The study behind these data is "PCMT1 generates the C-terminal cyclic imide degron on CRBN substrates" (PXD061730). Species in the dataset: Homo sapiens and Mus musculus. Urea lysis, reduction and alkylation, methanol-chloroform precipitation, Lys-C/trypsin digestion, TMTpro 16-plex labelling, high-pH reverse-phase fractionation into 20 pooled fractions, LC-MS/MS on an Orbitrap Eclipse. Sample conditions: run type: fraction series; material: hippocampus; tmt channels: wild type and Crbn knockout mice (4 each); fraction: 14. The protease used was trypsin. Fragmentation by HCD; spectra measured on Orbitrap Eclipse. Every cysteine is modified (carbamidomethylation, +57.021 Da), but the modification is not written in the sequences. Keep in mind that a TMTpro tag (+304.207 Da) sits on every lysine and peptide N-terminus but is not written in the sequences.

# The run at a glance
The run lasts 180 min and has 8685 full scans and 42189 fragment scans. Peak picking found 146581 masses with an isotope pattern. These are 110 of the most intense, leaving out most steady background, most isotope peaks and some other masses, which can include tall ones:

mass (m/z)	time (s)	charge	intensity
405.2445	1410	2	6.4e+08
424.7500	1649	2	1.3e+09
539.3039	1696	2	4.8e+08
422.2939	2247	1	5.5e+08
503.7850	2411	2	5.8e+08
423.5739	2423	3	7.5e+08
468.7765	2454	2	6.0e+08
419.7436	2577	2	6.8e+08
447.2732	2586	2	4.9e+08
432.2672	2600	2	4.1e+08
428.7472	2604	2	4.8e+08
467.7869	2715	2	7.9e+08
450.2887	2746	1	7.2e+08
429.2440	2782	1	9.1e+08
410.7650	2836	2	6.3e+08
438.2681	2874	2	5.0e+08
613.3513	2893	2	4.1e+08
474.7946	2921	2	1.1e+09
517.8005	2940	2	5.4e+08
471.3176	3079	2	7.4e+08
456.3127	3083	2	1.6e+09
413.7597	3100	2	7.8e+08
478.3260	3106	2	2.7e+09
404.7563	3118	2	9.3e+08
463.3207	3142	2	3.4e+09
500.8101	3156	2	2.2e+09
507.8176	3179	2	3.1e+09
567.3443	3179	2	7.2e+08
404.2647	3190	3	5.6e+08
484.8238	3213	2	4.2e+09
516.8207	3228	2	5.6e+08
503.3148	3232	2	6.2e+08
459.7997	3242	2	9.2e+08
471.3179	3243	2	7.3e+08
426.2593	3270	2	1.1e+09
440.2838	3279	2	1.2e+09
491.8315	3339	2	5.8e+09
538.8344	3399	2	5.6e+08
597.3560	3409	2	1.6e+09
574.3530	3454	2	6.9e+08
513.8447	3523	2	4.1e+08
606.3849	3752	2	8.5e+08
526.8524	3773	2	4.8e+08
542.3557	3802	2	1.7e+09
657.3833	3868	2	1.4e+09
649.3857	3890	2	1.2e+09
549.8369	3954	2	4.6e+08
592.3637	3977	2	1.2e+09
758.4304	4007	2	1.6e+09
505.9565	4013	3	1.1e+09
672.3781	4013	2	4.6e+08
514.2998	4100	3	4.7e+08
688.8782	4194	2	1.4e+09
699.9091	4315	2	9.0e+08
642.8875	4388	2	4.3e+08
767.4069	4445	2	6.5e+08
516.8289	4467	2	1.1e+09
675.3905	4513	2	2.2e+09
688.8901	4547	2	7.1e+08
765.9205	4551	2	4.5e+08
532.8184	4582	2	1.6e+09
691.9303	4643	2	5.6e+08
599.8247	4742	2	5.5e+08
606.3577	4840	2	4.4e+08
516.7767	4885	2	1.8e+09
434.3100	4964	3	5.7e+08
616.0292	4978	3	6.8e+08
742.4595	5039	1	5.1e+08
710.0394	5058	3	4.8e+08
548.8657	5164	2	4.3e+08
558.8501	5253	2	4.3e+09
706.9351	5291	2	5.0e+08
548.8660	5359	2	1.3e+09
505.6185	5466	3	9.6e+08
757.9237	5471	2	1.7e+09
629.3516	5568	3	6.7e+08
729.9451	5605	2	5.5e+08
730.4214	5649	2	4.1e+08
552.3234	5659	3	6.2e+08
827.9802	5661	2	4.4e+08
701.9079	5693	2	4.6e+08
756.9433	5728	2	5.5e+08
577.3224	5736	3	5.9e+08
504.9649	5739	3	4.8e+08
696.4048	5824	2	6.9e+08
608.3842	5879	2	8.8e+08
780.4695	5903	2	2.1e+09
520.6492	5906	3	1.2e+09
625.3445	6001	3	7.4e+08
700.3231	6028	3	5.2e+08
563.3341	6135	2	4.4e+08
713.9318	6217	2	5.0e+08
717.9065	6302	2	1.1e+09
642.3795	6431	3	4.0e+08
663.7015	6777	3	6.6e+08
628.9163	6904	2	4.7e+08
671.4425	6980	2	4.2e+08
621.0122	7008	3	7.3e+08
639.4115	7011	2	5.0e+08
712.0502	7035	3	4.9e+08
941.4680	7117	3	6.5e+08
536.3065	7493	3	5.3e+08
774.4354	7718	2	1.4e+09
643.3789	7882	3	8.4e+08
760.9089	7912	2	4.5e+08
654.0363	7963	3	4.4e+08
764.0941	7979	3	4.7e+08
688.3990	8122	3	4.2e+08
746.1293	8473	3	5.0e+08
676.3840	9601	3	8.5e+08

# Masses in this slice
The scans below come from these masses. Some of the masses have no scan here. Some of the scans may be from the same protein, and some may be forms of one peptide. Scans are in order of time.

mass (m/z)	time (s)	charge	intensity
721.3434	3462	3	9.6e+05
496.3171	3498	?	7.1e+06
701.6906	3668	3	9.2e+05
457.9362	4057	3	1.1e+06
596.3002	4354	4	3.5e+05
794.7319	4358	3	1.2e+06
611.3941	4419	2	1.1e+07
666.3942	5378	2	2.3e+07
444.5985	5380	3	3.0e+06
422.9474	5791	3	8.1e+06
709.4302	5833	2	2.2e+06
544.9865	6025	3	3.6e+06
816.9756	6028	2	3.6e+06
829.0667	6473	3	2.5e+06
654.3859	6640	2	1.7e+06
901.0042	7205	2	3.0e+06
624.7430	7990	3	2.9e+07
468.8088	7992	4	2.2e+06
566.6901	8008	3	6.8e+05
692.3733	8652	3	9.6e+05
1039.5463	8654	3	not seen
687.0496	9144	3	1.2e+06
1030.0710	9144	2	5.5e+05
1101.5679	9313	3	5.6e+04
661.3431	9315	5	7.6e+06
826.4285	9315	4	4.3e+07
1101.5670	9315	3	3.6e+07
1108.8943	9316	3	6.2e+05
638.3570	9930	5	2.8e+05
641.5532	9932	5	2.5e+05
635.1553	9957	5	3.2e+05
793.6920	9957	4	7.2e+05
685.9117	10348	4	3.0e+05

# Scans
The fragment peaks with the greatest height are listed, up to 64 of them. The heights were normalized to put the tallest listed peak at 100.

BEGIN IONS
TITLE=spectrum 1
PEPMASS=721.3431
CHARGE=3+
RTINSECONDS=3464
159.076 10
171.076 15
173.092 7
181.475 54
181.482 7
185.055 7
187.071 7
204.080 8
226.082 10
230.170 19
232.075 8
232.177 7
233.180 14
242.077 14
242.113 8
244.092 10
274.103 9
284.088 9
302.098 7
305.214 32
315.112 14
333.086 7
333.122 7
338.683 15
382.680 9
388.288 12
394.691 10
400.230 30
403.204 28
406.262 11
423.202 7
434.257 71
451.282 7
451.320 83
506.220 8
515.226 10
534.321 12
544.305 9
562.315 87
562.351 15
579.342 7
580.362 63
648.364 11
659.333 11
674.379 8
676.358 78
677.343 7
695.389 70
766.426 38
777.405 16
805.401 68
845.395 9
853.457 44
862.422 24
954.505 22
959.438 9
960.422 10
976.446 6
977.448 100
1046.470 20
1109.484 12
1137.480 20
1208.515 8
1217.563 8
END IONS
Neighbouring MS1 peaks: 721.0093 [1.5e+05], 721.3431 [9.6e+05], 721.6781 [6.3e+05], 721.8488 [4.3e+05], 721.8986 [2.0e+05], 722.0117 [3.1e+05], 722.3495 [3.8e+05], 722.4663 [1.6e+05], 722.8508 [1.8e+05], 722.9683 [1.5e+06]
Explained peaks: 451.320 is y(1), 580.362 is y(2), 695.389 is y(3), 766.426 is y(4), 853.457 is y(5), 954.505 is y(6), 434.257 is b(1), 562.315 is b(2), 676.358 is b(3), 805.401 is b(4), 862.422 is b(5), 977.448 is b(6), 1137.480 is b(7), 1208.515 is b(8), 562.351 is y(2)-H2O, 544.305 is b(2)-H2O, 659.333 is b(3)-NH3, 845.395 is b(5)-NH3, 959.438 is b(6)-H2O, 960.422 is b(6)-NH3, 406.262 is a(1), 534.321 is a(2), 648.364 is a(3), 777.405 is a(4), 1109.484 is a(7), 159.076 is internal SA, 173.092 is internal AT, 187.071 is internal EG, 204.080 is internal CA-CO, 226.082 is internal NE-H2O, 232.075 is internal CA, 244.092 is internal NE, 274.103 is internal SAN[Deamidated], 284.088 is internal EGD-H2O, 302.098 is internal EGD, 315.112 is internal CAT-H2O, 333.086 is internal GDC, 333.122 is internal CAT, 305.214 is intact tag
Peptide candidates:
* EQNEGDCATSAN[Deamidated]EK (confidence 99%)

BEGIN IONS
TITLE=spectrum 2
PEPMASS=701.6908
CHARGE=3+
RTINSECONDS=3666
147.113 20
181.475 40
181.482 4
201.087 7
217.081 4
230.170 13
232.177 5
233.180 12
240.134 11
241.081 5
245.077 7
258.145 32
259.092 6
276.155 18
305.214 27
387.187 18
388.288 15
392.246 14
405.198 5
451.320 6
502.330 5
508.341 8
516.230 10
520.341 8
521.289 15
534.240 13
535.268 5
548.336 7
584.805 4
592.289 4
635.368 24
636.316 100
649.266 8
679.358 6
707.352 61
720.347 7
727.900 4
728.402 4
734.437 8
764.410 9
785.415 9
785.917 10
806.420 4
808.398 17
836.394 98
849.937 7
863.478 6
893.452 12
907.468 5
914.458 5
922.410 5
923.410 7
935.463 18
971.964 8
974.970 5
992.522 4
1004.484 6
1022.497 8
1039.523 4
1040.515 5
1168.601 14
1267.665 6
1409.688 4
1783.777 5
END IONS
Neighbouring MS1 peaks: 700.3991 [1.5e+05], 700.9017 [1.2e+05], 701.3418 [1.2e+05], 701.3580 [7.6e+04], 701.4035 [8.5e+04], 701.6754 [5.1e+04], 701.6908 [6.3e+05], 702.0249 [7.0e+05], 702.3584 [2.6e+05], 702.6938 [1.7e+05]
Explained peaks: nothing assigned
Peptide candidates: no confident match

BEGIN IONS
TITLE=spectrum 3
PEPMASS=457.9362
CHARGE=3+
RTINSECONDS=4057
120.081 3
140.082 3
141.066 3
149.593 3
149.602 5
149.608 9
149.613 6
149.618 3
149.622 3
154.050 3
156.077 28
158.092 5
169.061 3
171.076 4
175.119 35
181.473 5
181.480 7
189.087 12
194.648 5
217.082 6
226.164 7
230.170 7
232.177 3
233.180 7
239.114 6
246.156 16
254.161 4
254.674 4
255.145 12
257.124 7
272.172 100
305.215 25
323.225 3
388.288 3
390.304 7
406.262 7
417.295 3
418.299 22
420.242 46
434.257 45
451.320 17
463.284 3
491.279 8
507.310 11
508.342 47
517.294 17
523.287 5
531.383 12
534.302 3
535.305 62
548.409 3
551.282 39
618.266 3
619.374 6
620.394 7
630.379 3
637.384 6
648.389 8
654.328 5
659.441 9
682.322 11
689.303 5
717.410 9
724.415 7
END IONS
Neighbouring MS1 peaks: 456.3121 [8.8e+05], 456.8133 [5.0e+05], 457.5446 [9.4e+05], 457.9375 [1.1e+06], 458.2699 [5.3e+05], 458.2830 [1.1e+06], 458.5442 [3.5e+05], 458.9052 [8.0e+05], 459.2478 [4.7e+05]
Explained peaks: 451.320 is y(1), 226.164 is y(1)^2+, 508.342 is y(2), 254.674 is y(2)^2+, 637.384 is y(3), 724.415 is y(4), 434.257 is b(1), 535.305 is b(2), 648.389 is b(3), 619.374 is y(3)-H2O, 517.294 is b(2)-H2O, 630.379 is b(3)-H2O, 717.410 is b(4)-H2O, 406.262 is a(1), 507.310 is a(2), 620.394 is a(3), 305.215 is intact tag
Peptide candidates:
* ETISEGK (confidence 99%)

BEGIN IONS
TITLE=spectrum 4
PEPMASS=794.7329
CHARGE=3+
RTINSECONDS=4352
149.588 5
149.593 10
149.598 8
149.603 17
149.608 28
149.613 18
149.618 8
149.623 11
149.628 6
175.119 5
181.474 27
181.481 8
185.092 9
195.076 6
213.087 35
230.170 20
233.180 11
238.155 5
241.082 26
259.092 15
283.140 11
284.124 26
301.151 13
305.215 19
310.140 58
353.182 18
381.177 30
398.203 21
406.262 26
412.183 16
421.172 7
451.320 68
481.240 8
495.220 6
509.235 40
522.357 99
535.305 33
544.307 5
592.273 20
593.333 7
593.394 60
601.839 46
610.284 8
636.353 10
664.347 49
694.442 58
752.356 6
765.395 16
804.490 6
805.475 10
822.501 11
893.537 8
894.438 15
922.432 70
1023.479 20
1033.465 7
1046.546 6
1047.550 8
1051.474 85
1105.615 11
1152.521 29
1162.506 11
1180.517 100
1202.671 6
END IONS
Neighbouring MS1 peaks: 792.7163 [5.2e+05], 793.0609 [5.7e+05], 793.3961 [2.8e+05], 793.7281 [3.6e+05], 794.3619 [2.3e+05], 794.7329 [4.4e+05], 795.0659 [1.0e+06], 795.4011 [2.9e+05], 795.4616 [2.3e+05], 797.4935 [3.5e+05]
Explained peaks: 451.320 is y(1), 522.357 is y(2), 593.394 is y(3), 694.442 is y(4), 822.501 is y(5), 893.537 is y(6), 1105.615 is y(8), 1202.671 is y(9), 601.839 is y(9)^2+, 406.262 is b(1), 535.305 is b(2), 664.347 is b(3), 922.432 is b(5), 1051.474 is b(6), 1180.517 is b(7), 804.490 is y(5)-H2O, 805.475 is y(5)-NH3, 544.307 is y(8)-H2O^2+, 1033.465 is b(6)-H2O, 1162.506 is b(7)-H2O, 636.353 is a(3), 894.438 is a(5), 1023.479 is a(6), 1152.521 is a(7), 185.092 is internal PD-CO, 213.087 is internal PD, 241.082 is internal EE-H2O, 259.092 is internal EE, 283.140 is internal AQT-H2O, 284.124 is internal PDA, 301.151 is internal AQT, 310.140 is internal PPD, 381.177 is internal PPDA, 412.183 is internal PDAQ, 509.235 is internal PPDAQ, 610.284 is internal PPDAQT, 305.215 is intact tag
Peptide candidates:
* TEEEEEEPPDAQTAAK (confidence 99%)

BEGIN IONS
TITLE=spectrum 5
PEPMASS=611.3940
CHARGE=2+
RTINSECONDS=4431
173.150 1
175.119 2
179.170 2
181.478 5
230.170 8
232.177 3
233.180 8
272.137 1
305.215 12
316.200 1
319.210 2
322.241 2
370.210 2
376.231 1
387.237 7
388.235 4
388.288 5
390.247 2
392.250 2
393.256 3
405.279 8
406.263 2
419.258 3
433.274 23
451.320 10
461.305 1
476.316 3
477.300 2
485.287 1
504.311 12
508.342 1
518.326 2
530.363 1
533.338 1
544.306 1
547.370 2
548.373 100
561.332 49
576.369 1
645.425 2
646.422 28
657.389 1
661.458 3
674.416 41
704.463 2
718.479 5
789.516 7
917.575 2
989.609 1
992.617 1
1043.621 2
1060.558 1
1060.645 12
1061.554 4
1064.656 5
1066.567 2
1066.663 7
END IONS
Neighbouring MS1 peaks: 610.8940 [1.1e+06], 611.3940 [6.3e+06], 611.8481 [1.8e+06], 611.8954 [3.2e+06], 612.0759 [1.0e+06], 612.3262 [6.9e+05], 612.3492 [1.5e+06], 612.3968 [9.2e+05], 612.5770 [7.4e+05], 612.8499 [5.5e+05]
Explained peaks: 451.320 is y(1), 548.373 is y(2), 661.458 is y(3), 718.479 is y(4), 789.516 is y(5), 433.274 is b(2), 504.311 is b(3), 561.332 is b(4), 674.416 is b(5), 530.363 is y(2)-H2O, 405.279 is a(2), 476.316 is a(3), 533.338 is a(4), 646.422 is a(5), 305.215 is intact tag
Peptide candidates:
* GAAGLPK (confidence 99%)

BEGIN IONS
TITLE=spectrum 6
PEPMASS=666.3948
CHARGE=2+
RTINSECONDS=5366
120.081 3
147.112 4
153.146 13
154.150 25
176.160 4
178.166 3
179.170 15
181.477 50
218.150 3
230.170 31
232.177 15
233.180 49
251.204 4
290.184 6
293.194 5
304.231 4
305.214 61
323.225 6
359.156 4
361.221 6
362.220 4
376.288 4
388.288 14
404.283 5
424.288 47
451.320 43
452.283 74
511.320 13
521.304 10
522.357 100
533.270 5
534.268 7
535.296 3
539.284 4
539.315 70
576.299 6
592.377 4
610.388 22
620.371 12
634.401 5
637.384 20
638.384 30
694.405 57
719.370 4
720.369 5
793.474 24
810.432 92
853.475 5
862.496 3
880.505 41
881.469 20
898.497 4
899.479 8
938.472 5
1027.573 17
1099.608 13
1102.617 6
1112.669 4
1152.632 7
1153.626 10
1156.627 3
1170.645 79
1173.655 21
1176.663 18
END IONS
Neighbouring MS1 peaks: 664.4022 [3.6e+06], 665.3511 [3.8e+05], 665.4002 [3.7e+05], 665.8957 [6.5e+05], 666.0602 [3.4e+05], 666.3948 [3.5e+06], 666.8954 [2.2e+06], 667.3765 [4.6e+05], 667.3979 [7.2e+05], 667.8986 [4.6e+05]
Explained peaks: 451.320 is y(1), 522.357 is y(2), 637.384 is y(3), 694.405 is y(4), 793.474 is y(5), 880.505 is y(6), 452.283 is b(1), 539.315 is b(2), 638.384 is b(3), 810.432 is b(5), 881.469 is b(6), 862.496 is y(6)-H2O, 521.304 is b(2)-H2O, 620.371 is b(3)-H2O, 424.288 is a(1), 511.320 is a(2), 610.388 is a(3), 853.475 is a(6), 359.156 is internal SVGD, 120.081 is Imm-F, 305.214 is intact tag
Peptide candidates:
* FSVGDAK (confidence 99%)

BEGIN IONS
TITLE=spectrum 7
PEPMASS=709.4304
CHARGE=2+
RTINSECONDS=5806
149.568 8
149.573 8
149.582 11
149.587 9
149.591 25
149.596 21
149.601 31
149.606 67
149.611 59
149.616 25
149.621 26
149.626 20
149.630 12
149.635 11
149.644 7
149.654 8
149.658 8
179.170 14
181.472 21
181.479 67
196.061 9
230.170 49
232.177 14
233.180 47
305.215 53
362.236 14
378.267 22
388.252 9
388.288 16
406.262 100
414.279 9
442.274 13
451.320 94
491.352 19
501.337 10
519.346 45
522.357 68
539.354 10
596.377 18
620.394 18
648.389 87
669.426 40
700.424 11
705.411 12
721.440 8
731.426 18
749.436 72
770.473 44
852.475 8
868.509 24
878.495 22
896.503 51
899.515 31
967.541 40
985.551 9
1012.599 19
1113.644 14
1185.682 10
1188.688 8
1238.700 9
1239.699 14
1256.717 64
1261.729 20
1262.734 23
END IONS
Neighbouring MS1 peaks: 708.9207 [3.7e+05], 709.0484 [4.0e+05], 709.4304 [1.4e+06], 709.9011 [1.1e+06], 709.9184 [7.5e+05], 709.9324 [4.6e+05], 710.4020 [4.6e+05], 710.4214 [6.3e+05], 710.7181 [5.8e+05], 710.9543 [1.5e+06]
Explained peaks: 451.320 is y(1), 522.357 is y(2), 669.426 is y(3), 770.473 is y(4), 899.515 is y(5), 1012.599 is y(6), 406.262 is b(1), 519.346 is b(2), 648.389 is b(3), 749.436 is b(4), 896.503 is b(5), 967.541 is b(6), 501.337 is b(2)-H2O, 731.426 is b(4)-H2O, 878.495 is b(5)-H2O, 378.267 is a(1), 491.352 is a(2), 620.394 is a(3), 721.440 is a(4), 868.509 is a(5), 700.424 is prec-H2O^2+, 305.215 is intact tag
Peptide candidates:
* TIETFAK (confidence 99%)

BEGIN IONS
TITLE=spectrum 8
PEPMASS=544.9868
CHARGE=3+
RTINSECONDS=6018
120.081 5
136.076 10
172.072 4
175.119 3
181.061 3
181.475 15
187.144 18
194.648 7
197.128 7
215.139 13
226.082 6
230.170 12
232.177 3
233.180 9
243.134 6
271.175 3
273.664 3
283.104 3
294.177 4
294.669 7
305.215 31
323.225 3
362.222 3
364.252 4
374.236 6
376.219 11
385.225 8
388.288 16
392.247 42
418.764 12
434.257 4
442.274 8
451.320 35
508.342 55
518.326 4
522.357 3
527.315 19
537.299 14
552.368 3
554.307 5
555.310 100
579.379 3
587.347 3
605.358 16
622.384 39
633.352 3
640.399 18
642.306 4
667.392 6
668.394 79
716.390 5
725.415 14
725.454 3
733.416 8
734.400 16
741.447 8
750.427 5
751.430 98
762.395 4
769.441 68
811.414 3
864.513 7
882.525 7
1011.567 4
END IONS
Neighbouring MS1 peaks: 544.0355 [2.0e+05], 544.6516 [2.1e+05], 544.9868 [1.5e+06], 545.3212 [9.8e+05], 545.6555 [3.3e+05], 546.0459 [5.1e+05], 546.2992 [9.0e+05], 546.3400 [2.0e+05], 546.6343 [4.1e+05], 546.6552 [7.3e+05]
Explained peaks: 451.320 is y(1), 508.342 is y(2), 622.384 is y(3), 751.430 is y(4), 376.219 is y(4)^2+, 864.513 is y(5), 392.247 is b(1), 555.310 is b(2), 668.394 is b(3), 769.441 is b(4), 882.525 is b(5), 1011.567 is b(6), 605.358 is y(3)-NH3, 733.416 is y(4)-H2O, 734.400 is y(4)-NH3, 537.299 is b(2)-H2O, 364.252 is a(1), 527.315 is a(2), 640.399 is a(3), 741.447 is a(4), 172.072 is internal NG, 187.144 is internal LT-CO, 197.128 is internal LT-H2O, 215.139 is internal LT, 243.134 is internal LE, 136.076 is Imm-Y, 305.215 is intact tag
Peptide candidates:
* SYLTLENGK (confidence 99%)

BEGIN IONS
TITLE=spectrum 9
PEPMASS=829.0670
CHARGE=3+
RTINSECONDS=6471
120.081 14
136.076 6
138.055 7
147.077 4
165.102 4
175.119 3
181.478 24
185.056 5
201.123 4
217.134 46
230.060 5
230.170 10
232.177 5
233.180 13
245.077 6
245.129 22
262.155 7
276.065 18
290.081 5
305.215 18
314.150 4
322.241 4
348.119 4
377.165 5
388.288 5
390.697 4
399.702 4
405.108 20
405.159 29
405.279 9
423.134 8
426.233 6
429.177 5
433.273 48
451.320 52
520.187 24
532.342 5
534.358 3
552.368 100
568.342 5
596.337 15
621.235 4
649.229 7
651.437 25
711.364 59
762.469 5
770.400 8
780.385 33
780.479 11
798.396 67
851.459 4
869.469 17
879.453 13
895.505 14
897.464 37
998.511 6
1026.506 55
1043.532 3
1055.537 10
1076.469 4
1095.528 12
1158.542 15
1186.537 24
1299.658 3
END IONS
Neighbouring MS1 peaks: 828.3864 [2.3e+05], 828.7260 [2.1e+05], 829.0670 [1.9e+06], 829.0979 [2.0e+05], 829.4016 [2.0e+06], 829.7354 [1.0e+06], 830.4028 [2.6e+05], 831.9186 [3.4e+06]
Explained peaks: 451.320 is y(1), 552.368 is y(2), 651.437 is y(3), 780.479 is y(4), 895.505 is y(5), 1055.537 is y(6), 1299.658 is y(8), 433.273 is b(1), 596.337 is b(2), 711.364 is b(3), 798.396 is b(4), 897.464 is b(5), 1026.506 is b(6), 1186.537 is b(7), 534.358 is y(2)-H2O, 762.469 is y(4)-H2O, 780.385 is b(4)-H2O, 879.453 is b(5)-H2O, 405.279 is a(1), 568.342 is a(2), 770.400 is a(4), 869.469 is a(5), 998.511 is a(6), 1158.542 is a(7), 201.123 is internal VT, 217.134 is internal PF-CO, 245.077 is internal DE, 245.129 is internal PF, 276.065 is internal CD, 290.081 is internal EC, 405.108 is internal CDE, 405.159 is internal CPF, 423.134 is internal FCD, 520.187 is internal PFCD, 649.229 is internal PFCDE, 120.081 is Imm-F, 136.076 is Imm-Y, 305.215 is intact tag
Peptide candidates:
* QYDSVECPFCDEVTK (confidence 99%)

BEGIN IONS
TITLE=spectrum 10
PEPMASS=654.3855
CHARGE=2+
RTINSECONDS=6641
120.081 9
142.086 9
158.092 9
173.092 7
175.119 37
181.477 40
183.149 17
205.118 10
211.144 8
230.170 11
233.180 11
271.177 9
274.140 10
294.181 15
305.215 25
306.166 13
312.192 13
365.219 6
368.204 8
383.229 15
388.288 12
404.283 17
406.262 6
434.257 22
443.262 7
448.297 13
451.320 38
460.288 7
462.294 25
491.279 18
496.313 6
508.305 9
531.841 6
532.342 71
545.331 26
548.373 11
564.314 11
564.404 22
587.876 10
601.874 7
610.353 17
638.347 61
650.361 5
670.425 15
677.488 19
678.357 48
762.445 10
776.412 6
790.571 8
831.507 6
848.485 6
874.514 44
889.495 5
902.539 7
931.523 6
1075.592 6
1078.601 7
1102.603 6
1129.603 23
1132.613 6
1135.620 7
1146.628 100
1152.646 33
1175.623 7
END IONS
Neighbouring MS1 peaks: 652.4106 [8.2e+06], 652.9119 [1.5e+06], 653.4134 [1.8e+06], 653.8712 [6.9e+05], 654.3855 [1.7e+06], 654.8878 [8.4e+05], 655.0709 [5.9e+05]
Explained peaks: 175.119 is y(1), 460.288 is y(4), 670.425 is y(6), 874.514 is y(8), 434.257 is b(1), 491.279 is b(2), 638.347 is b(3), 848.485 is b(5), 158.092 is y(1)-NH3, 271.177 is y(2)-NH3, 443.262 is y(4)-NH3, 931.523 is b(6)-H2O, 406.262 is a(1), 610.353 is a(3), 294.181 is internal PIT-H2O, 312.192 is internal PIT, 383.229 is internal PITA, 496.313 is internal PITAL, 120.081 is Imm-F, 305.215 is intact tag
Peptide candidates:
* EGFPITALR (confidence 65%)
* EGFPITAIR (confidence 30%)
The sequence fits with Ile and with Leu.

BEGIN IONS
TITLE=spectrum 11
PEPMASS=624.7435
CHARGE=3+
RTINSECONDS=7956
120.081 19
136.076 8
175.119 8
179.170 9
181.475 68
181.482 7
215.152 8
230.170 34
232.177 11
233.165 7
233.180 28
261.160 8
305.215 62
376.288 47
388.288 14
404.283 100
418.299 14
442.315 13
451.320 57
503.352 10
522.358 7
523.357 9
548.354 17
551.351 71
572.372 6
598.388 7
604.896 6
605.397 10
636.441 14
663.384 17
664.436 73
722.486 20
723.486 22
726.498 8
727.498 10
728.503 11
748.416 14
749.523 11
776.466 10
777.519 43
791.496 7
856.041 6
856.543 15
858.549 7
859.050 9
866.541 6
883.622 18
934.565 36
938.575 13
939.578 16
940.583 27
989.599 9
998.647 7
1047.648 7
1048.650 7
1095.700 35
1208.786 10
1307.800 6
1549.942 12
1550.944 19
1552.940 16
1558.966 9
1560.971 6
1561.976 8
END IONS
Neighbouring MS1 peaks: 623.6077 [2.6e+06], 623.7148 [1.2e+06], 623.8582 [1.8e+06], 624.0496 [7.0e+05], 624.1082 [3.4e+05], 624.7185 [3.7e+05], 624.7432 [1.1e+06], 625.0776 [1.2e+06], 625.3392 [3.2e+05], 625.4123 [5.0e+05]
Explained peaks: 451.320 is y(1), 883.622 is y(2), 442.315 is y(2)^2+, 998.647 is y(3), 1095.700 is y(4), 548.354 is y(4)^2+, 1208.786 is y(5), 604.896 is y(5)^2+, 404.283 is b(1), 551.351 is b(2), 664.436 is b(3), 777.519 is b(4), 989.599 is b(6), 376.288 is a(1), 523.357 is a(2), 636.441 is a(3), 749.523 is a(4), 233.165 is internal FL-CO, 261.160 is internal FL, 120.081 is Imm-F, 305.215 is intact tag
Peptide candidates:
* VFLLPDKK (confidence 99%)

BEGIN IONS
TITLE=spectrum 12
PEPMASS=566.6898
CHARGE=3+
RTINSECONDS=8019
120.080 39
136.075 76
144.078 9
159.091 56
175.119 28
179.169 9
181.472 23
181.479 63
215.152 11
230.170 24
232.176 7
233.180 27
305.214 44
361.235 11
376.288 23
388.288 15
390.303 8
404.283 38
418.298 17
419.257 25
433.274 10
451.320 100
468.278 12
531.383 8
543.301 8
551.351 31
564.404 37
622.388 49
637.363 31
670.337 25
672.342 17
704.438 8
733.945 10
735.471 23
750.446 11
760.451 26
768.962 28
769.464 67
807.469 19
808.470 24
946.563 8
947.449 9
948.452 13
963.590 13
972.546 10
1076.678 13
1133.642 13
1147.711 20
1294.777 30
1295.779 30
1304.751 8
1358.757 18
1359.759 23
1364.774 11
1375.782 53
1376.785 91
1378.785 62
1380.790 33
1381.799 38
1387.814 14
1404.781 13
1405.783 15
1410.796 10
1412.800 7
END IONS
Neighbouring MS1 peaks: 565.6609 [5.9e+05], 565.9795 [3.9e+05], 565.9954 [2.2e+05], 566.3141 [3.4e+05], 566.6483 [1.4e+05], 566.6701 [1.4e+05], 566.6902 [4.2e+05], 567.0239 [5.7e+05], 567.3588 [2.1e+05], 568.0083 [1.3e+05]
Explained peaks: 175.119 is y(1), 361.235 is y(3)^2+, 963.590 is y(5), 1076.678 is y(6), 1147.711 is y(7), 1294.777 is y(8), 404.283 is b(1), 551.351 is b(2), 622.388 is b(3), 735.471 is b(4), 704.438 is y(3)-NH3, 946.563 is y(5)-NH3, 376.288 is a(1), 120.080 is Imm-F, 305.214 is intact tag, 1295.779 is y(8) isotope
Peptide candidates:
* VFAILENKR (confidence 99%)

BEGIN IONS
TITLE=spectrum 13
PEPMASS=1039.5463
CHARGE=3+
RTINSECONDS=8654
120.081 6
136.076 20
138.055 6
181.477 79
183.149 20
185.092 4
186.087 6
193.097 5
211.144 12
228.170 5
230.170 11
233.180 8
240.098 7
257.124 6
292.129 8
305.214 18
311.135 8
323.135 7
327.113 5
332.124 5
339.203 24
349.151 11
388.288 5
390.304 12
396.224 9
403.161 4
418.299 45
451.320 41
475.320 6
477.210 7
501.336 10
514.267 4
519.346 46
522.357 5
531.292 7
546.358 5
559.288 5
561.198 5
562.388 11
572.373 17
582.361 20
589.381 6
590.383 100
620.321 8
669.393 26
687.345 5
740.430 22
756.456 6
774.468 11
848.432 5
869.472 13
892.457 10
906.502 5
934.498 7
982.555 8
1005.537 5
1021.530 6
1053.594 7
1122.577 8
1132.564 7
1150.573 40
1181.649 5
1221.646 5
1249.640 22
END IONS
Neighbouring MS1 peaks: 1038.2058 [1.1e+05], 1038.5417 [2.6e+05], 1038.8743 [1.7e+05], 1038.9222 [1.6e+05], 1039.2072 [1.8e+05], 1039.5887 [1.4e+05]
Explained peaks: 451.320 is y(1), 582.361 is y(2), 669.393 is y(3), 740.430 is y(4), 869.472 is y(5), 982.555 is y(6), 1053.594 is y(7), 1181.649 is y(8), 418.299 is b(1), 519.346 is b(2), 590.383 is b(3), 774.468 is b(5), 934.498 is b(6), 1021.530 is b(7), 1150.573 is b(8), 1249.640 is b(9), 501.336 is b(2)-H2O, 572.373 is b(3)-H2O, 756.456 is b(5)-H2O, 1132.564 is b(8)-H2O, 390.304 is a(1), 562.388 is a(3), 906.502 is a(6), 1122.577 is a(8), 1221.646 is a(9), 183.149 is internal PL-CO, 185.092 is internal PS, 186.087 is internal QG, 211.144 is internal PL, 257.124 is internal QQ, 292.129 is internal YQ, 339.203 is internal PLQ, 349.151 is internal QGY, 396.224 is internal PLQG, 477.210 is internal QGYQ, 559.288 is internal PLQGY, 561.198 is internal PSCSE, 687.345 is internal PLQGYQ, 136.076 is Imm-Y, 305.214 is intact tag
Peptide candidates:
* LTAPSCSEVPLQGYQQALEASMK (confidence 99%)

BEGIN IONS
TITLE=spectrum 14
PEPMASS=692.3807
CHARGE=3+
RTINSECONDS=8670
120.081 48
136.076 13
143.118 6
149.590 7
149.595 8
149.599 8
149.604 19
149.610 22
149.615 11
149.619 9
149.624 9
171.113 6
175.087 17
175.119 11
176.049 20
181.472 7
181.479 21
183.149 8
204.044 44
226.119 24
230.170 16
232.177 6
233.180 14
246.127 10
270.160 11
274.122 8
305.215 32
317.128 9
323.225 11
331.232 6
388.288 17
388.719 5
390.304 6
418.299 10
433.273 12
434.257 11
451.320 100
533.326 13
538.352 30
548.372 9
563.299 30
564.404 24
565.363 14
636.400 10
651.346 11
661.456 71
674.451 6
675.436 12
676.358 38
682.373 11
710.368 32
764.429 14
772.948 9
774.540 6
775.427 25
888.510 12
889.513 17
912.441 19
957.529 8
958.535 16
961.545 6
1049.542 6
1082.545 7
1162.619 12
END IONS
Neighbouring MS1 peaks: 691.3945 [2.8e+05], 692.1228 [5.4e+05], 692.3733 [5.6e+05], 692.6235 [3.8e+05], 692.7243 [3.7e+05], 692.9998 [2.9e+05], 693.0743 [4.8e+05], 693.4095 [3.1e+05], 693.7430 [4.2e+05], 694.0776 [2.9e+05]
Explained peaks: 451.320 is y(1), 538.352 is y(2), 434.257 is b(1), 563.299 is b(2), 710.368 is b(3), 912.441 is b(4), 1082.545 is b(6), 682.373 is a(3), 120.081 is Imm-F, 305.215 is intact tag
Peptide candidates:
* EEFW[Oxidation]LGLDNLSK (confidence 90%)

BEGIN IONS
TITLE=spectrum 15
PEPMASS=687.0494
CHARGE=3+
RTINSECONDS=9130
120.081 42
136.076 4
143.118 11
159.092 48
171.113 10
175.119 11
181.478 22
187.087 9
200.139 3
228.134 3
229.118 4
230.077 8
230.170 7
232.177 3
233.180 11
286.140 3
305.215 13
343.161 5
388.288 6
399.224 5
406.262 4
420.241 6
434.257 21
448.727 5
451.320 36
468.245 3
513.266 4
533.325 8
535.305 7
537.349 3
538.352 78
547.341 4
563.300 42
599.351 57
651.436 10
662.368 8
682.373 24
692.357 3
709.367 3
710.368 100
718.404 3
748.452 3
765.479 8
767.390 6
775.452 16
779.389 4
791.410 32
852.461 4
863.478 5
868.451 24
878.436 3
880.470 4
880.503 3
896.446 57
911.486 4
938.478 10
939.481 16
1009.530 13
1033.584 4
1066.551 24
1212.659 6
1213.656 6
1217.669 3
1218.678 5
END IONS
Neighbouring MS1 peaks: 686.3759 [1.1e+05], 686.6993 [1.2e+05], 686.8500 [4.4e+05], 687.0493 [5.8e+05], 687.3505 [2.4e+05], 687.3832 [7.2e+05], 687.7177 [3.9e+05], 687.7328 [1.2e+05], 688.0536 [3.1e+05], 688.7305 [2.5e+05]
Relative to scan 14, the neutral mass is about 15.99 Da lighter. The peaks in common include that scan's b(1), b(2), b(3), y(1) and y(2). Shifted by that mass: that scan's b(4) to 896.446, b(6) to 1066.551.
Explained peaks: 451.320 is y(1), 538.352 is y(2), 651.436 is y(3), 765.479 is y(4), 880.503 is y(5), 434.257 is b(1), 563.300 is b(2), 710.368 is b(3), 896.446 is b(4), 1009.530 is b(5), 1066.551 is b(6), 748.452 is y(4)-NH3, 863.478 is y(5)-NH3, 1033.584 is y(7)-NH3, 692.357 is b(3)-H2O, 878.436 is b(4)-H2O, 406.262 is a(1), 535.305 is a(2), 682.373 is a(3), 868.451 is a(4), 143.118 is internal LG-CO, 171.113 is internal LG, 200.139 is internal NL-CO, 228.134 is internal NL, 229.118 is internal LD, 230.077 is internal DN, 286.140 is internal GLD, 343.161 is internal LDN, 399.224 is internal LGLD, 120.081 is Imm-F, 159.092 is Imm-W, 305.215 is intact tag
Peptide candidates:
* EEFWLGLDNLSK (confidence 99%)

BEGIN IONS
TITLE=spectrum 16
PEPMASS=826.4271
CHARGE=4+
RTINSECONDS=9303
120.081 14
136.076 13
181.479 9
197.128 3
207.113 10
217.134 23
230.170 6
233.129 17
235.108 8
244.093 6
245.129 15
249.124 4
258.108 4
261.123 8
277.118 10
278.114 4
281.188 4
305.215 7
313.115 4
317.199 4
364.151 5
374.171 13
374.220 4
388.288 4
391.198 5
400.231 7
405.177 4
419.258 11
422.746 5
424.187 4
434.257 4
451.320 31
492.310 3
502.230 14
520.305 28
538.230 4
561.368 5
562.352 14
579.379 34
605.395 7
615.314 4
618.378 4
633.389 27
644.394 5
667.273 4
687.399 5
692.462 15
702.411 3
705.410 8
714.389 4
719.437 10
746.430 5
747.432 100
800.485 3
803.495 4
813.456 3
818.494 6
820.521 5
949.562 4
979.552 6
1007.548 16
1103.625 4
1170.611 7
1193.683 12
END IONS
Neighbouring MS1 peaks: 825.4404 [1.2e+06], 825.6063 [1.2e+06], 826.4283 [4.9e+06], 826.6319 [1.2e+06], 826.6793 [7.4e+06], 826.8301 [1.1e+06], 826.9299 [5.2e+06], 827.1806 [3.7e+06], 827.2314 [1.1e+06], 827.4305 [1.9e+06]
Explained peaks: 451.320 is y(1), 579.379 is y(2), 692.462 is y(3), 820.521 is y(4), 949.562 is y(5), 1193.683 is y(7), 419.258 is b(1), 520.305 is b(2), 633.389 is b(3), 747.432 is b(4), 1007.548 is b(6), 1170.611 is b(7), 561.368 is y(2)-H2O, 562.352 is y(2)-NH3, 803.495 is y(4)-NH3, 492.310 is a(2), 605.395 is a(3), 719.437 is a(4), 979.552 is a(6), 197.128 is internal VP, 207.113 is internal SF-CO, 217.134 is internal PF-CO, 233.129 is internal PY-CO, 235.108 is internal SF, 244.093 is internal NE, 245.129 is internal PF, 249.124 is internal FE-CO, 258.108 is internal EQ, 261.123 is internal PY, 277.118 is internal FE, 278.114 is internal YN, 364.151 is internal ESF, 374.171 is internal PFE, 405.177 is internal FEQ, 424.187 is internal PYY, 502.230 is internal PFEQ, 538.230 is internal NPYY, 615.314 is internal PFEQI, 667.273 is internal PYYNE, 120.081 is Imm-F, 136.076 is Imm-Y, 305.215 is intact tag
Peptide candidates:
* NTLNPYYNESFSFEVPFEQIQK (confidence 99%)

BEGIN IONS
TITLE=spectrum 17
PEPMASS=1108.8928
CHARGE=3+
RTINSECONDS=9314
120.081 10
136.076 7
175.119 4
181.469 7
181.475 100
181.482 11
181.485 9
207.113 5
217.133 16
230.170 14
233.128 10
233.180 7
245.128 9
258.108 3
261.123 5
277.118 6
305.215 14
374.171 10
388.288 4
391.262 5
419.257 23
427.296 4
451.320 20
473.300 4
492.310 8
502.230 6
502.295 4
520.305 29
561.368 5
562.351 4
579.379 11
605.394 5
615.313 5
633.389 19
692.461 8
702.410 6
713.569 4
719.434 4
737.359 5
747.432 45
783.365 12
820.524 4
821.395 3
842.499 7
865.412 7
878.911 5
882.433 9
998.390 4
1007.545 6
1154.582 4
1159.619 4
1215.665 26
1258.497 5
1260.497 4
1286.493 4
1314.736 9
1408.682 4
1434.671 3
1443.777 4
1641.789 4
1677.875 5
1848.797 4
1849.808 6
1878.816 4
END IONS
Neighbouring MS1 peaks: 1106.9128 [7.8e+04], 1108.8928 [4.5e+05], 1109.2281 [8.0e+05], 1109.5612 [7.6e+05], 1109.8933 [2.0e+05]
Against scan 16, the neutral mass is about 21.98 Da heavier. Recurring here: that scan's b(2), b(3), b(4), b(6), y(1), y(2), y(3) and y(4). Shifted by that mass: scan 16's y(7) to 1215.665.
Explained peaks: 451.320 is y(1), 579.379 is y(2), 692.461 is y(3), 820.524 is y(4), 1215.665 is y(7), 1314.736 is y(8), 1443.777 is y(9), 1677.875 is y(11), 419.257 is b(1), 520.305 is b(2), 633.389 is b(3), 747.432 is b(4), 1007.545 is b(6), 561.368 is y(2)-H2O, 562.351 is y(2)-NH3, 502.295 is b(2)-H2O, 391.262 is a(1), 492.310 is a(2), 605.394 is a(3), 719.434 is a(4), 217.133 is internal PF-CO, 233.128 is internal PY-CO, 245.128 is internal PF, 261.123 is internal PY, 277.118 is internal FE, 120.081 is Imm-F, 136.076 is Imm-Y, 305.215 is intact tag
Peptide candidates:
* NTLNPYYNESFSFEVPFEQIQK with a sodium ion in place of a proton (+21.982 Da); the site is not settled (confidence 90%)

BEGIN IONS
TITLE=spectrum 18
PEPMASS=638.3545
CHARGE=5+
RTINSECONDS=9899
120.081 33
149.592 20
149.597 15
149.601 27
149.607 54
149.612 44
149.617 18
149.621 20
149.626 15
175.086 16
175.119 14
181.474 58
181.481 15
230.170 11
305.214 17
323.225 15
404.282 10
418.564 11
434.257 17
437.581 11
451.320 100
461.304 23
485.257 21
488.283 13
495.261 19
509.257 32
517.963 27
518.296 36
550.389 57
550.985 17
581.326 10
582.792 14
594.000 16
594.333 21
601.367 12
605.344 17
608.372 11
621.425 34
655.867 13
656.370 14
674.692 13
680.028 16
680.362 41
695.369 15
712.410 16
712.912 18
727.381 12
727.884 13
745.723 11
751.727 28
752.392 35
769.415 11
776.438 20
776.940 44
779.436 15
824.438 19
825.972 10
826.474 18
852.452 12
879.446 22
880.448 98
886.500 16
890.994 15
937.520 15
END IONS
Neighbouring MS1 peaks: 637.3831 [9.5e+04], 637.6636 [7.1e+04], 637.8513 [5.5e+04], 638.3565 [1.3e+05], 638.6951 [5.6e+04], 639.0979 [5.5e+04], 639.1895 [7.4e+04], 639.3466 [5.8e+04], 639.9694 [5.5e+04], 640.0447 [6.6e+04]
Explained peaks: 451.320 is y(1), 550.389 is y(2), 621.425 is y(3), 769.415 is y(11)^2+, 605.344 is b(7)^2+, 655.867 is b(8)^2+, 437.581 is b(8)^3+, 712.410 is b(9)^2+, 776.438 is b(10)^2+, 517.963 is b(10)^3+, 825.972 is b(11)^2+, 550.985 is b(11)^3+, 594.000 is b(12)^3+, 680.028 is b(14)^3+, 305.214 is intact tag, 518.296 is b(10)^3+ isotope, 594.333 is b(12)^3+ isotope, 656.370 is b(8)^2+ isotope, 712.912 is b(9)^2+ isotope, 826.474 is b(11)^2+ isotope
Peptide candidates:
* RPIAQW[Oxidation]HTLQVEEEVDAMLAVK (confidence 30%)
* RP[Oxidation]IAQWHTLQVEEEVDAMLAVK (confidence 5%)
The site of the modification is ambiguous.

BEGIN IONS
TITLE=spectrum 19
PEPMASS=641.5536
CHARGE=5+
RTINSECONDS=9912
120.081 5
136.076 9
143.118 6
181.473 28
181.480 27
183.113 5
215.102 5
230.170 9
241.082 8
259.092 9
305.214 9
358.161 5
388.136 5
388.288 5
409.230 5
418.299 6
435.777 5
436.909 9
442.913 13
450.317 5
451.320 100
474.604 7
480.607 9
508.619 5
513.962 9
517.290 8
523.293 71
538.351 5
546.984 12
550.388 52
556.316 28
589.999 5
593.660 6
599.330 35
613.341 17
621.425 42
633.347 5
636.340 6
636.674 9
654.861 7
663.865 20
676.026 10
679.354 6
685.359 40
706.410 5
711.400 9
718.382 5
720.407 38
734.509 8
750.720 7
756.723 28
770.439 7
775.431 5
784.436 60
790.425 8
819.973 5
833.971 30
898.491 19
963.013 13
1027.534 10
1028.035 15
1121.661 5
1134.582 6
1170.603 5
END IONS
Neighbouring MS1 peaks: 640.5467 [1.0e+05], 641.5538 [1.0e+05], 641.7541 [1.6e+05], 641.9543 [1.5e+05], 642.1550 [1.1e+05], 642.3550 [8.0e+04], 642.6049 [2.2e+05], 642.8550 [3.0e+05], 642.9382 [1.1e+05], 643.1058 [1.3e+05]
Explained peaks: 451.320 is y(1), 550.388 is y(2), 621.425 is y(3), 734.509 is y(4), 435.777 is b(5)^2+, 613.341 is b(7)^2+, 409.230 is b(7)^3+, 663.865 is b(8)^2+, 442.913 is b(8)^3+, 720.407 is b(9)^2+, 480.607 is b(9)^3+, 784.436 is b(10)^2+, 523.293 is b(10)^3+, 833.971 is b(11)^2+, 556.316 is b(11)^3+, 898.491 is b(12)^2+, 599.330 is b(12)^3+, 963.013 is b(13)^2+, 1027.534 is b(14)^2+, 685.359 is b(14)^3+, 718.382 is b(15)^3+, 1134.582 is b(16)^2+, 756.723 is b(16)^3+, 654.861 is b(8)-H2O^2+, 711.400 is b(9)-H2O^2+, 775.431 is b(10)-H2O^2+, 215.102 is internal VD, 241.082 is internal EE-H2O, 259.092 is internal EE, 358.161 is internal VEE, 388.136 is internal EEE, 305.214 is intact tag, 1028.035 is b(14)^2+ isotope
Peptide candidates:
* RPIAQW[Dioxidation]HTLQVEEEVDAMLAVK (confidence 85%)

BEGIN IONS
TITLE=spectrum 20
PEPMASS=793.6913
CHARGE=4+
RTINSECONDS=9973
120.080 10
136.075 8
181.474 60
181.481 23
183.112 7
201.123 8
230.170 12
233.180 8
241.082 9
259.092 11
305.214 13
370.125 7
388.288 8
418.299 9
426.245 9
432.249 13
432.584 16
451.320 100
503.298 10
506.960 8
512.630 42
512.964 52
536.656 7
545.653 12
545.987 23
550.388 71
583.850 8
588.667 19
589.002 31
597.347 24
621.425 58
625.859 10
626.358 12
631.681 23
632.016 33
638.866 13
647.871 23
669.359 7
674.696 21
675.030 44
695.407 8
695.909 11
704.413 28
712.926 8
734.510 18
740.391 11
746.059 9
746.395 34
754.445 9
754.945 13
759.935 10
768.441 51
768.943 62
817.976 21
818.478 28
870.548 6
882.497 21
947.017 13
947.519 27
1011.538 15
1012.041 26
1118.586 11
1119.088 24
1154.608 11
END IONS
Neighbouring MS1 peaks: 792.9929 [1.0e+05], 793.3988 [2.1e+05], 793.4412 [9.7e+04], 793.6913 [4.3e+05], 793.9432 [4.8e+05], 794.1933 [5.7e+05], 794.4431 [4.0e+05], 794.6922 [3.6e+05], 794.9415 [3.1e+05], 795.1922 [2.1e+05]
Compared with scan 19, this peptide measures about 32.00 Da lighter. Recurring here: that scan's y(1), y(2), y(3) and y(4). Shifted by that mass, divided by the ion's charge: scan 19's b(7)^2+ to 597.347, b(8)^2+ to 647.871, b(8)^3+ to 432.249, b(9)^2+ to 704.413, b(10)^2+ to 768.441.
Explained peaks: 451.320 is y(1), 550.388 is y(2), 621.425 is y(3), 734.510 is y(4), 870.548 is b(5), 597.347 is b(7)^2+, 647.871 is b(8)^2+, 432.249 is b(8)^3+, 704.413 is b(9)^2+, 768.441 is b(10)^2+, 512.630 is b(10)^3+, 817.976 is b(11)^2+, 545.653 is b(11)^3+, 882.497 is b(12)^2+, 588.667 is b(12)^3+, 947.017 is b(13)^2+, 631.681 is b(13)^3+, 1011.538 is b(14)^2+, 674.696 is b(14)^3+, 1118.586 is b(16)^2+, 746.059 is b(16)^3+, 638.866 is b(8)-H2O^2+, 695.407 is b(9)-H2O^2+, 759.935 is b(10)-NH3^2+, 241.082 is internal EE-H2O, 259.092 is internal EE, 305.214 is intact tag, 432.584 is b(8)^3+ isotope, 512.964 is b(10)^3+ isotope, 545.987 is b(11)^3+ isotope, 589.002 is b(12)^3+ isotope, 632.016 is b(13)^3+ isotope, 675.030 is b(14)^3+ isotope, 695.909 is b(9)-H2O^2+ isotope, 768.943 is b(10)^2+ isotope, 818.478 is b(11)^2+ isotope, 947.519 is b(13)^2+ isotope, 1012.041 is b(14)^2+ isotope, 1119.088 is b(16)^2+ isotope
Peptide candidates:
* RPIAQWHTLQVEEEVDAMLAVK (confidence 99%)

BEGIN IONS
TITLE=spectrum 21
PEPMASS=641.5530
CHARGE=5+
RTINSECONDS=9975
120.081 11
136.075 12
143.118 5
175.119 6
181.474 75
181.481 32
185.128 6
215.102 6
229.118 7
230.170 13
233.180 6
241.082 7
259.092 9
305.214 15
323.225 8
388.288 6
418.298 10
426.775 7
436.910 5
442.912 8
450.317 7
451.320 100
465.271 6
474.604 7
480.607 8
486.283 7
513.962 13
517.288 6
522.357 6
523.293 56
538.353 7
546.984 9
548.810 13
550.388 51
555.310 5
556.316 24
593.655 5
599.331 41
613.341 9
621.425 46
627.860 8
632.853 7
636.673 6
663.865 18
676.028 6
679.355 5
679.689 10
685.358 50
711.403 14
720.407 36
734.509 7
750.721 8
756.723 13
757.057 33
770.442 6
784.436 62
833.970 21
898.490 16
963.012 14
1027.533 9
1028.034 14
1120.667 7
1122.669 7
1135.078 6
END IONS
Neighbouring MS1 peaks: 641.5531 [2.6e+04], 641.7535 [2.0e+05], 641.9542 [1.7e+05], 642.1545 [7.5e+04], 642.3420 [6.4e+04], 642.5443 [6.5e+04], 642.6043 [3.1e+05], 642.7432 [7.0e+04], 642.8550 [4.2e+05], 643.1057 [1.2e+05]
Same precursor as scan 19. Recurring here: that scan's b(13)^2+, b(14)^2+, b(14)^3+, b(16)^3+, y(1), y(2), y(3) and y(4).
Explained peaks: 451.320 is y(1), 550.388 is y(2), 621.425 is y(3), 734.509 is y(4), 613.341 is b(7)^2+, 663.865 is b(8)^2+, 442.912 is b(8)^3+, 720.407 is b(9)^2+, 480.607 is b(9)^3+, 784.436 is b(10)^2+, 523.293 is b(10)^3+, 833.970 is b(11)^2+, 556.316 is b(11)^3+, 898.490 is b(12)^2+, 599.331 is b(12)^3+, 963.012 is b(13)^2+, 1027.533 is b(14)^2+, 685.358 is b(14)^3+, 756.723 is b(16)^3+, 426.775 is b(5)-H2O^2+, 711.403 is b(9)-H2O^2+, 185.128 is internal IA, 215.102 is internal VD, 229.118 is internal VE, 241.082 is internal EE-H2O, 259.092 is internal EE, 305.214 is intact tag, 757.057 is b(16)^3+ isotope, 1028.034 is b(14)^2+ isotope
Peptide candidates:
* RPIAQW[Dioxidation]HTLQVEEEVDAMLAVK (confidence 80%)

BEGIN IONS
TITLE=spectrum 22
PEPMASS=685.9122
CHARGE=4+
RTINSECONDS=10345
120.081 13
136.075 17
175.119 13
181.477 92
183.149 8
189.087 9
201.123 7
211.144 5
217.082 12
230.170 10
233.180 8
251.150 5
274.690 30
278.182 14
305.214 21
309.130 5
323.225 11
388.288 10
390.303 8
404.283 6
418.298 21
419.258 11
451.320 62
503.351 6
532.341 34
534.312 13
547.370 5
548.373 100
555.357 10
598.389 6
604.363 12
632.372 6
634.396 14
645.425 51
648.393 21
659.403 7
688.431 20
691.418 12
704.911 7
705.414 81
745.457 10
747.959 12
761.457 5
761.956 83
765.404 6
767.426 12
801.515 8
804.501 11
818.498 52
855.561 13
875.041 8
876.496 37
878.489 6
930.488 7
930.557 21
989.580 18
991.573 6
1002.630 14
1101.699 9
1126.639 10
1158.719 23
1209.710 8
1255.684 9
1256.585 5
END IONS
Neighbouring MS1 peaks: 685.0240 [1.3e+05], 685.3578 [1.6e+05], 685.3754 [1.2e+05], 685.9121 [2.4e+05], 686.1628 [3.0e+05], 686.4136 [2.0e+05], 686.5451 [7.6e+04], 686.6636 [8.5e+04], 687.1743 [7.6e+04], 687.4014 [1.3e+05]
Explained peaks: 451.320 is y(1), 548.373 is y(2), 274.690 is y(2)^2+, 419.258 is b(1), 532.341 is b(2), 645.425 is b(3), 855.561 is b(5), 1002.630 is b(6), 1101.699 is b(7), 1158.719 is b(8), 648.393 is b(9)^2+, 705.414 is b(10)^2+, 761.956 is b(11)^2+, 818.498 is b(12)^2+, 875.041 is b(13)^2+, 659.403 is y(3)-H2O, 991.573 is y(15)-NH3^2+, 183.149 is internal LP-CO, 189.087 is internal SE-CO, 211.144 is internal LP, 217.082 is internal SE, 309.130 is internal GHN, 120.081 is Imm-F, 305.214 is intact tag
Peptide candidates:
* NLLPLFVGHNLLLVSEEPK (confidence 99%)

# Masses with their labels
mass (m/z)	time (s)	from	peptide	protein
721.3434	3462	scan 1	EQNEGDCATSAN[Deamidated]EK	Mrpl10
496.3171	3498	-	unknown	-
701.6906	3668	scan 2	unknown	-
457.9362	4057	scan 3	ETISEGK	Mog
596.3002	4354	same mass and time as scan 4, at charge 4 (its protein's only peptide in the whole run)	TEEEEEEPPDAQTAAK	Rgs10 (rests on one peptide)
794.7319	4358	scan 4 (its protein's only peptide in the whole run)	TEEEEEEPPDAQTAAK	Rgs10 (rests on one peptide)
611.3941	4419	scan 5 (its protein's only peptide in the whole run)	GAAGLPK	UNCX (rests on one peptide)
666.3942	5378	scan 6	FSVGDAK	Tnc
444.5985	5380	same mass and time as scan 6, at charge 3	FSVGDAK	Tnc
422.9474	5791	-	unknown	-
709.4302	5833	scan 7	TIETFAK	Gabbr1
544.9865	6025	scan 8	SYLTLENGK	Gabbr1
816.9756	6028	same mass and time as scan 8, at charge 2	SYLTLENGK	Gabbr1
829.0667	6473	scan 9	QYDSVECPFCDEVTK	Cdk9
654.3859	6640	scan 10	EGFPITALR (I or L uncertain)	Cdk9 (or a close relative)
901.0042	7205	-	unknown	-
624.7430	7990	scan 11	VFLLPDKK	Syt1 (or a close relative)
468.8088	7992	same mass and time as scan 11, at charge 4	VFLLPDKK	Syt1 (or a close relative)
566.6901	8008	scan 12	VFAILENKR	Tnc
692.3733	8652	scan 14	EEFW[Oxidation]LGLDNLSK	Tnc
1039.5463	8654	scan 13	LTAPSCSEVPLQGYQQALEASMK	Mecr
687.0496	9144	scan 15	EEFWLGLDNLSK	Tnc
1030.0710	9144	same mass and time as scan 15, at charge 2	EEFWLGLDNLSK	Tnc
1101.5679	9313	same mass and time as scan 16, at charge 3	NTLNPYYNESFSFEVPFEQIQK	Syt1
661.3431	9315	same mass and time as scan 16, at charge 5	NTLNPYYNESFSFEVPFEQIQK	Syt1
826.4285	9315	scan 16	NTLNPYYNESFSFEVPFEQIQK	Syt1
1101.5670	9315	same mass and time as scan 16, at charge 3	NTLNPYYNESFSFEVPFEQIQK	Syt1
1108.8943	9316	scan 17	NTLNPYYNESFSFEVPFEQIQK with a sodium ion in place of a proton (+21.982 Da); the site is not settled	Syt1
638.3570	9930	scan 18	RPIAQW[Oxidation]HTLQVEEEVDAMLAVK (only a guess)	Syt1, if the peptide is right
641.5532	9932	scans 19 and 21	RPIAQW[Dioxidation]HTLQVEEEVDAMLAVK	Syt1
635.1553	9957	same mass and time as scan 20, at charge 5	RPIAQWHTLQVEEEVDAMLAVK	Syt1
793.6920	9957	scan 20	RPIAQWHTLQVEEEVDAMLAVK	Syt1
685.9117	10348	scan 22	NLLPLFVGHNLLLVSEEPK	Mrpl10

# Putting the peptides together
- Scans 1 and 22: 2 peptides of Large ribosomal subunit protein uL10m (Mrpl10, Q3TBW2). These scans cover residues 142-160 and 239-252 of its 262 residues.
- Scans 6, 12, 14 and 15: 3 peptides of Tenascin (Tnc, Q80YX1). These scans cover residues 692-700, 1961-1972 and 1999-2005 of its 2110 residues.
- Scans 7 and 8: 2 peptides of Gamma-aminobutyric acid type B receptor subunit 1 (Gabbr1, Q9WV18). These scans cover residues 102-110 and 736-742 of its 960 residues.
- Scans 9 and 10: 2 peptides of Cyclin-dependent kinase 9 (Cdk9, Q99J95). These scans cover residues 4-18 and 57-65 of its 372 residues. 1 of the peptides could also come from a close relative.
- Scans 11, 16, 17, 19 and 20: 3 peptides of Synaptotagmin-1 (Syt1, P46096). These scans cover residues 183-190, 333-354 and 399-420 of its 421 residues. 1 of the peptides could also come from a close relative. Scans 18 and 21 may belong here too.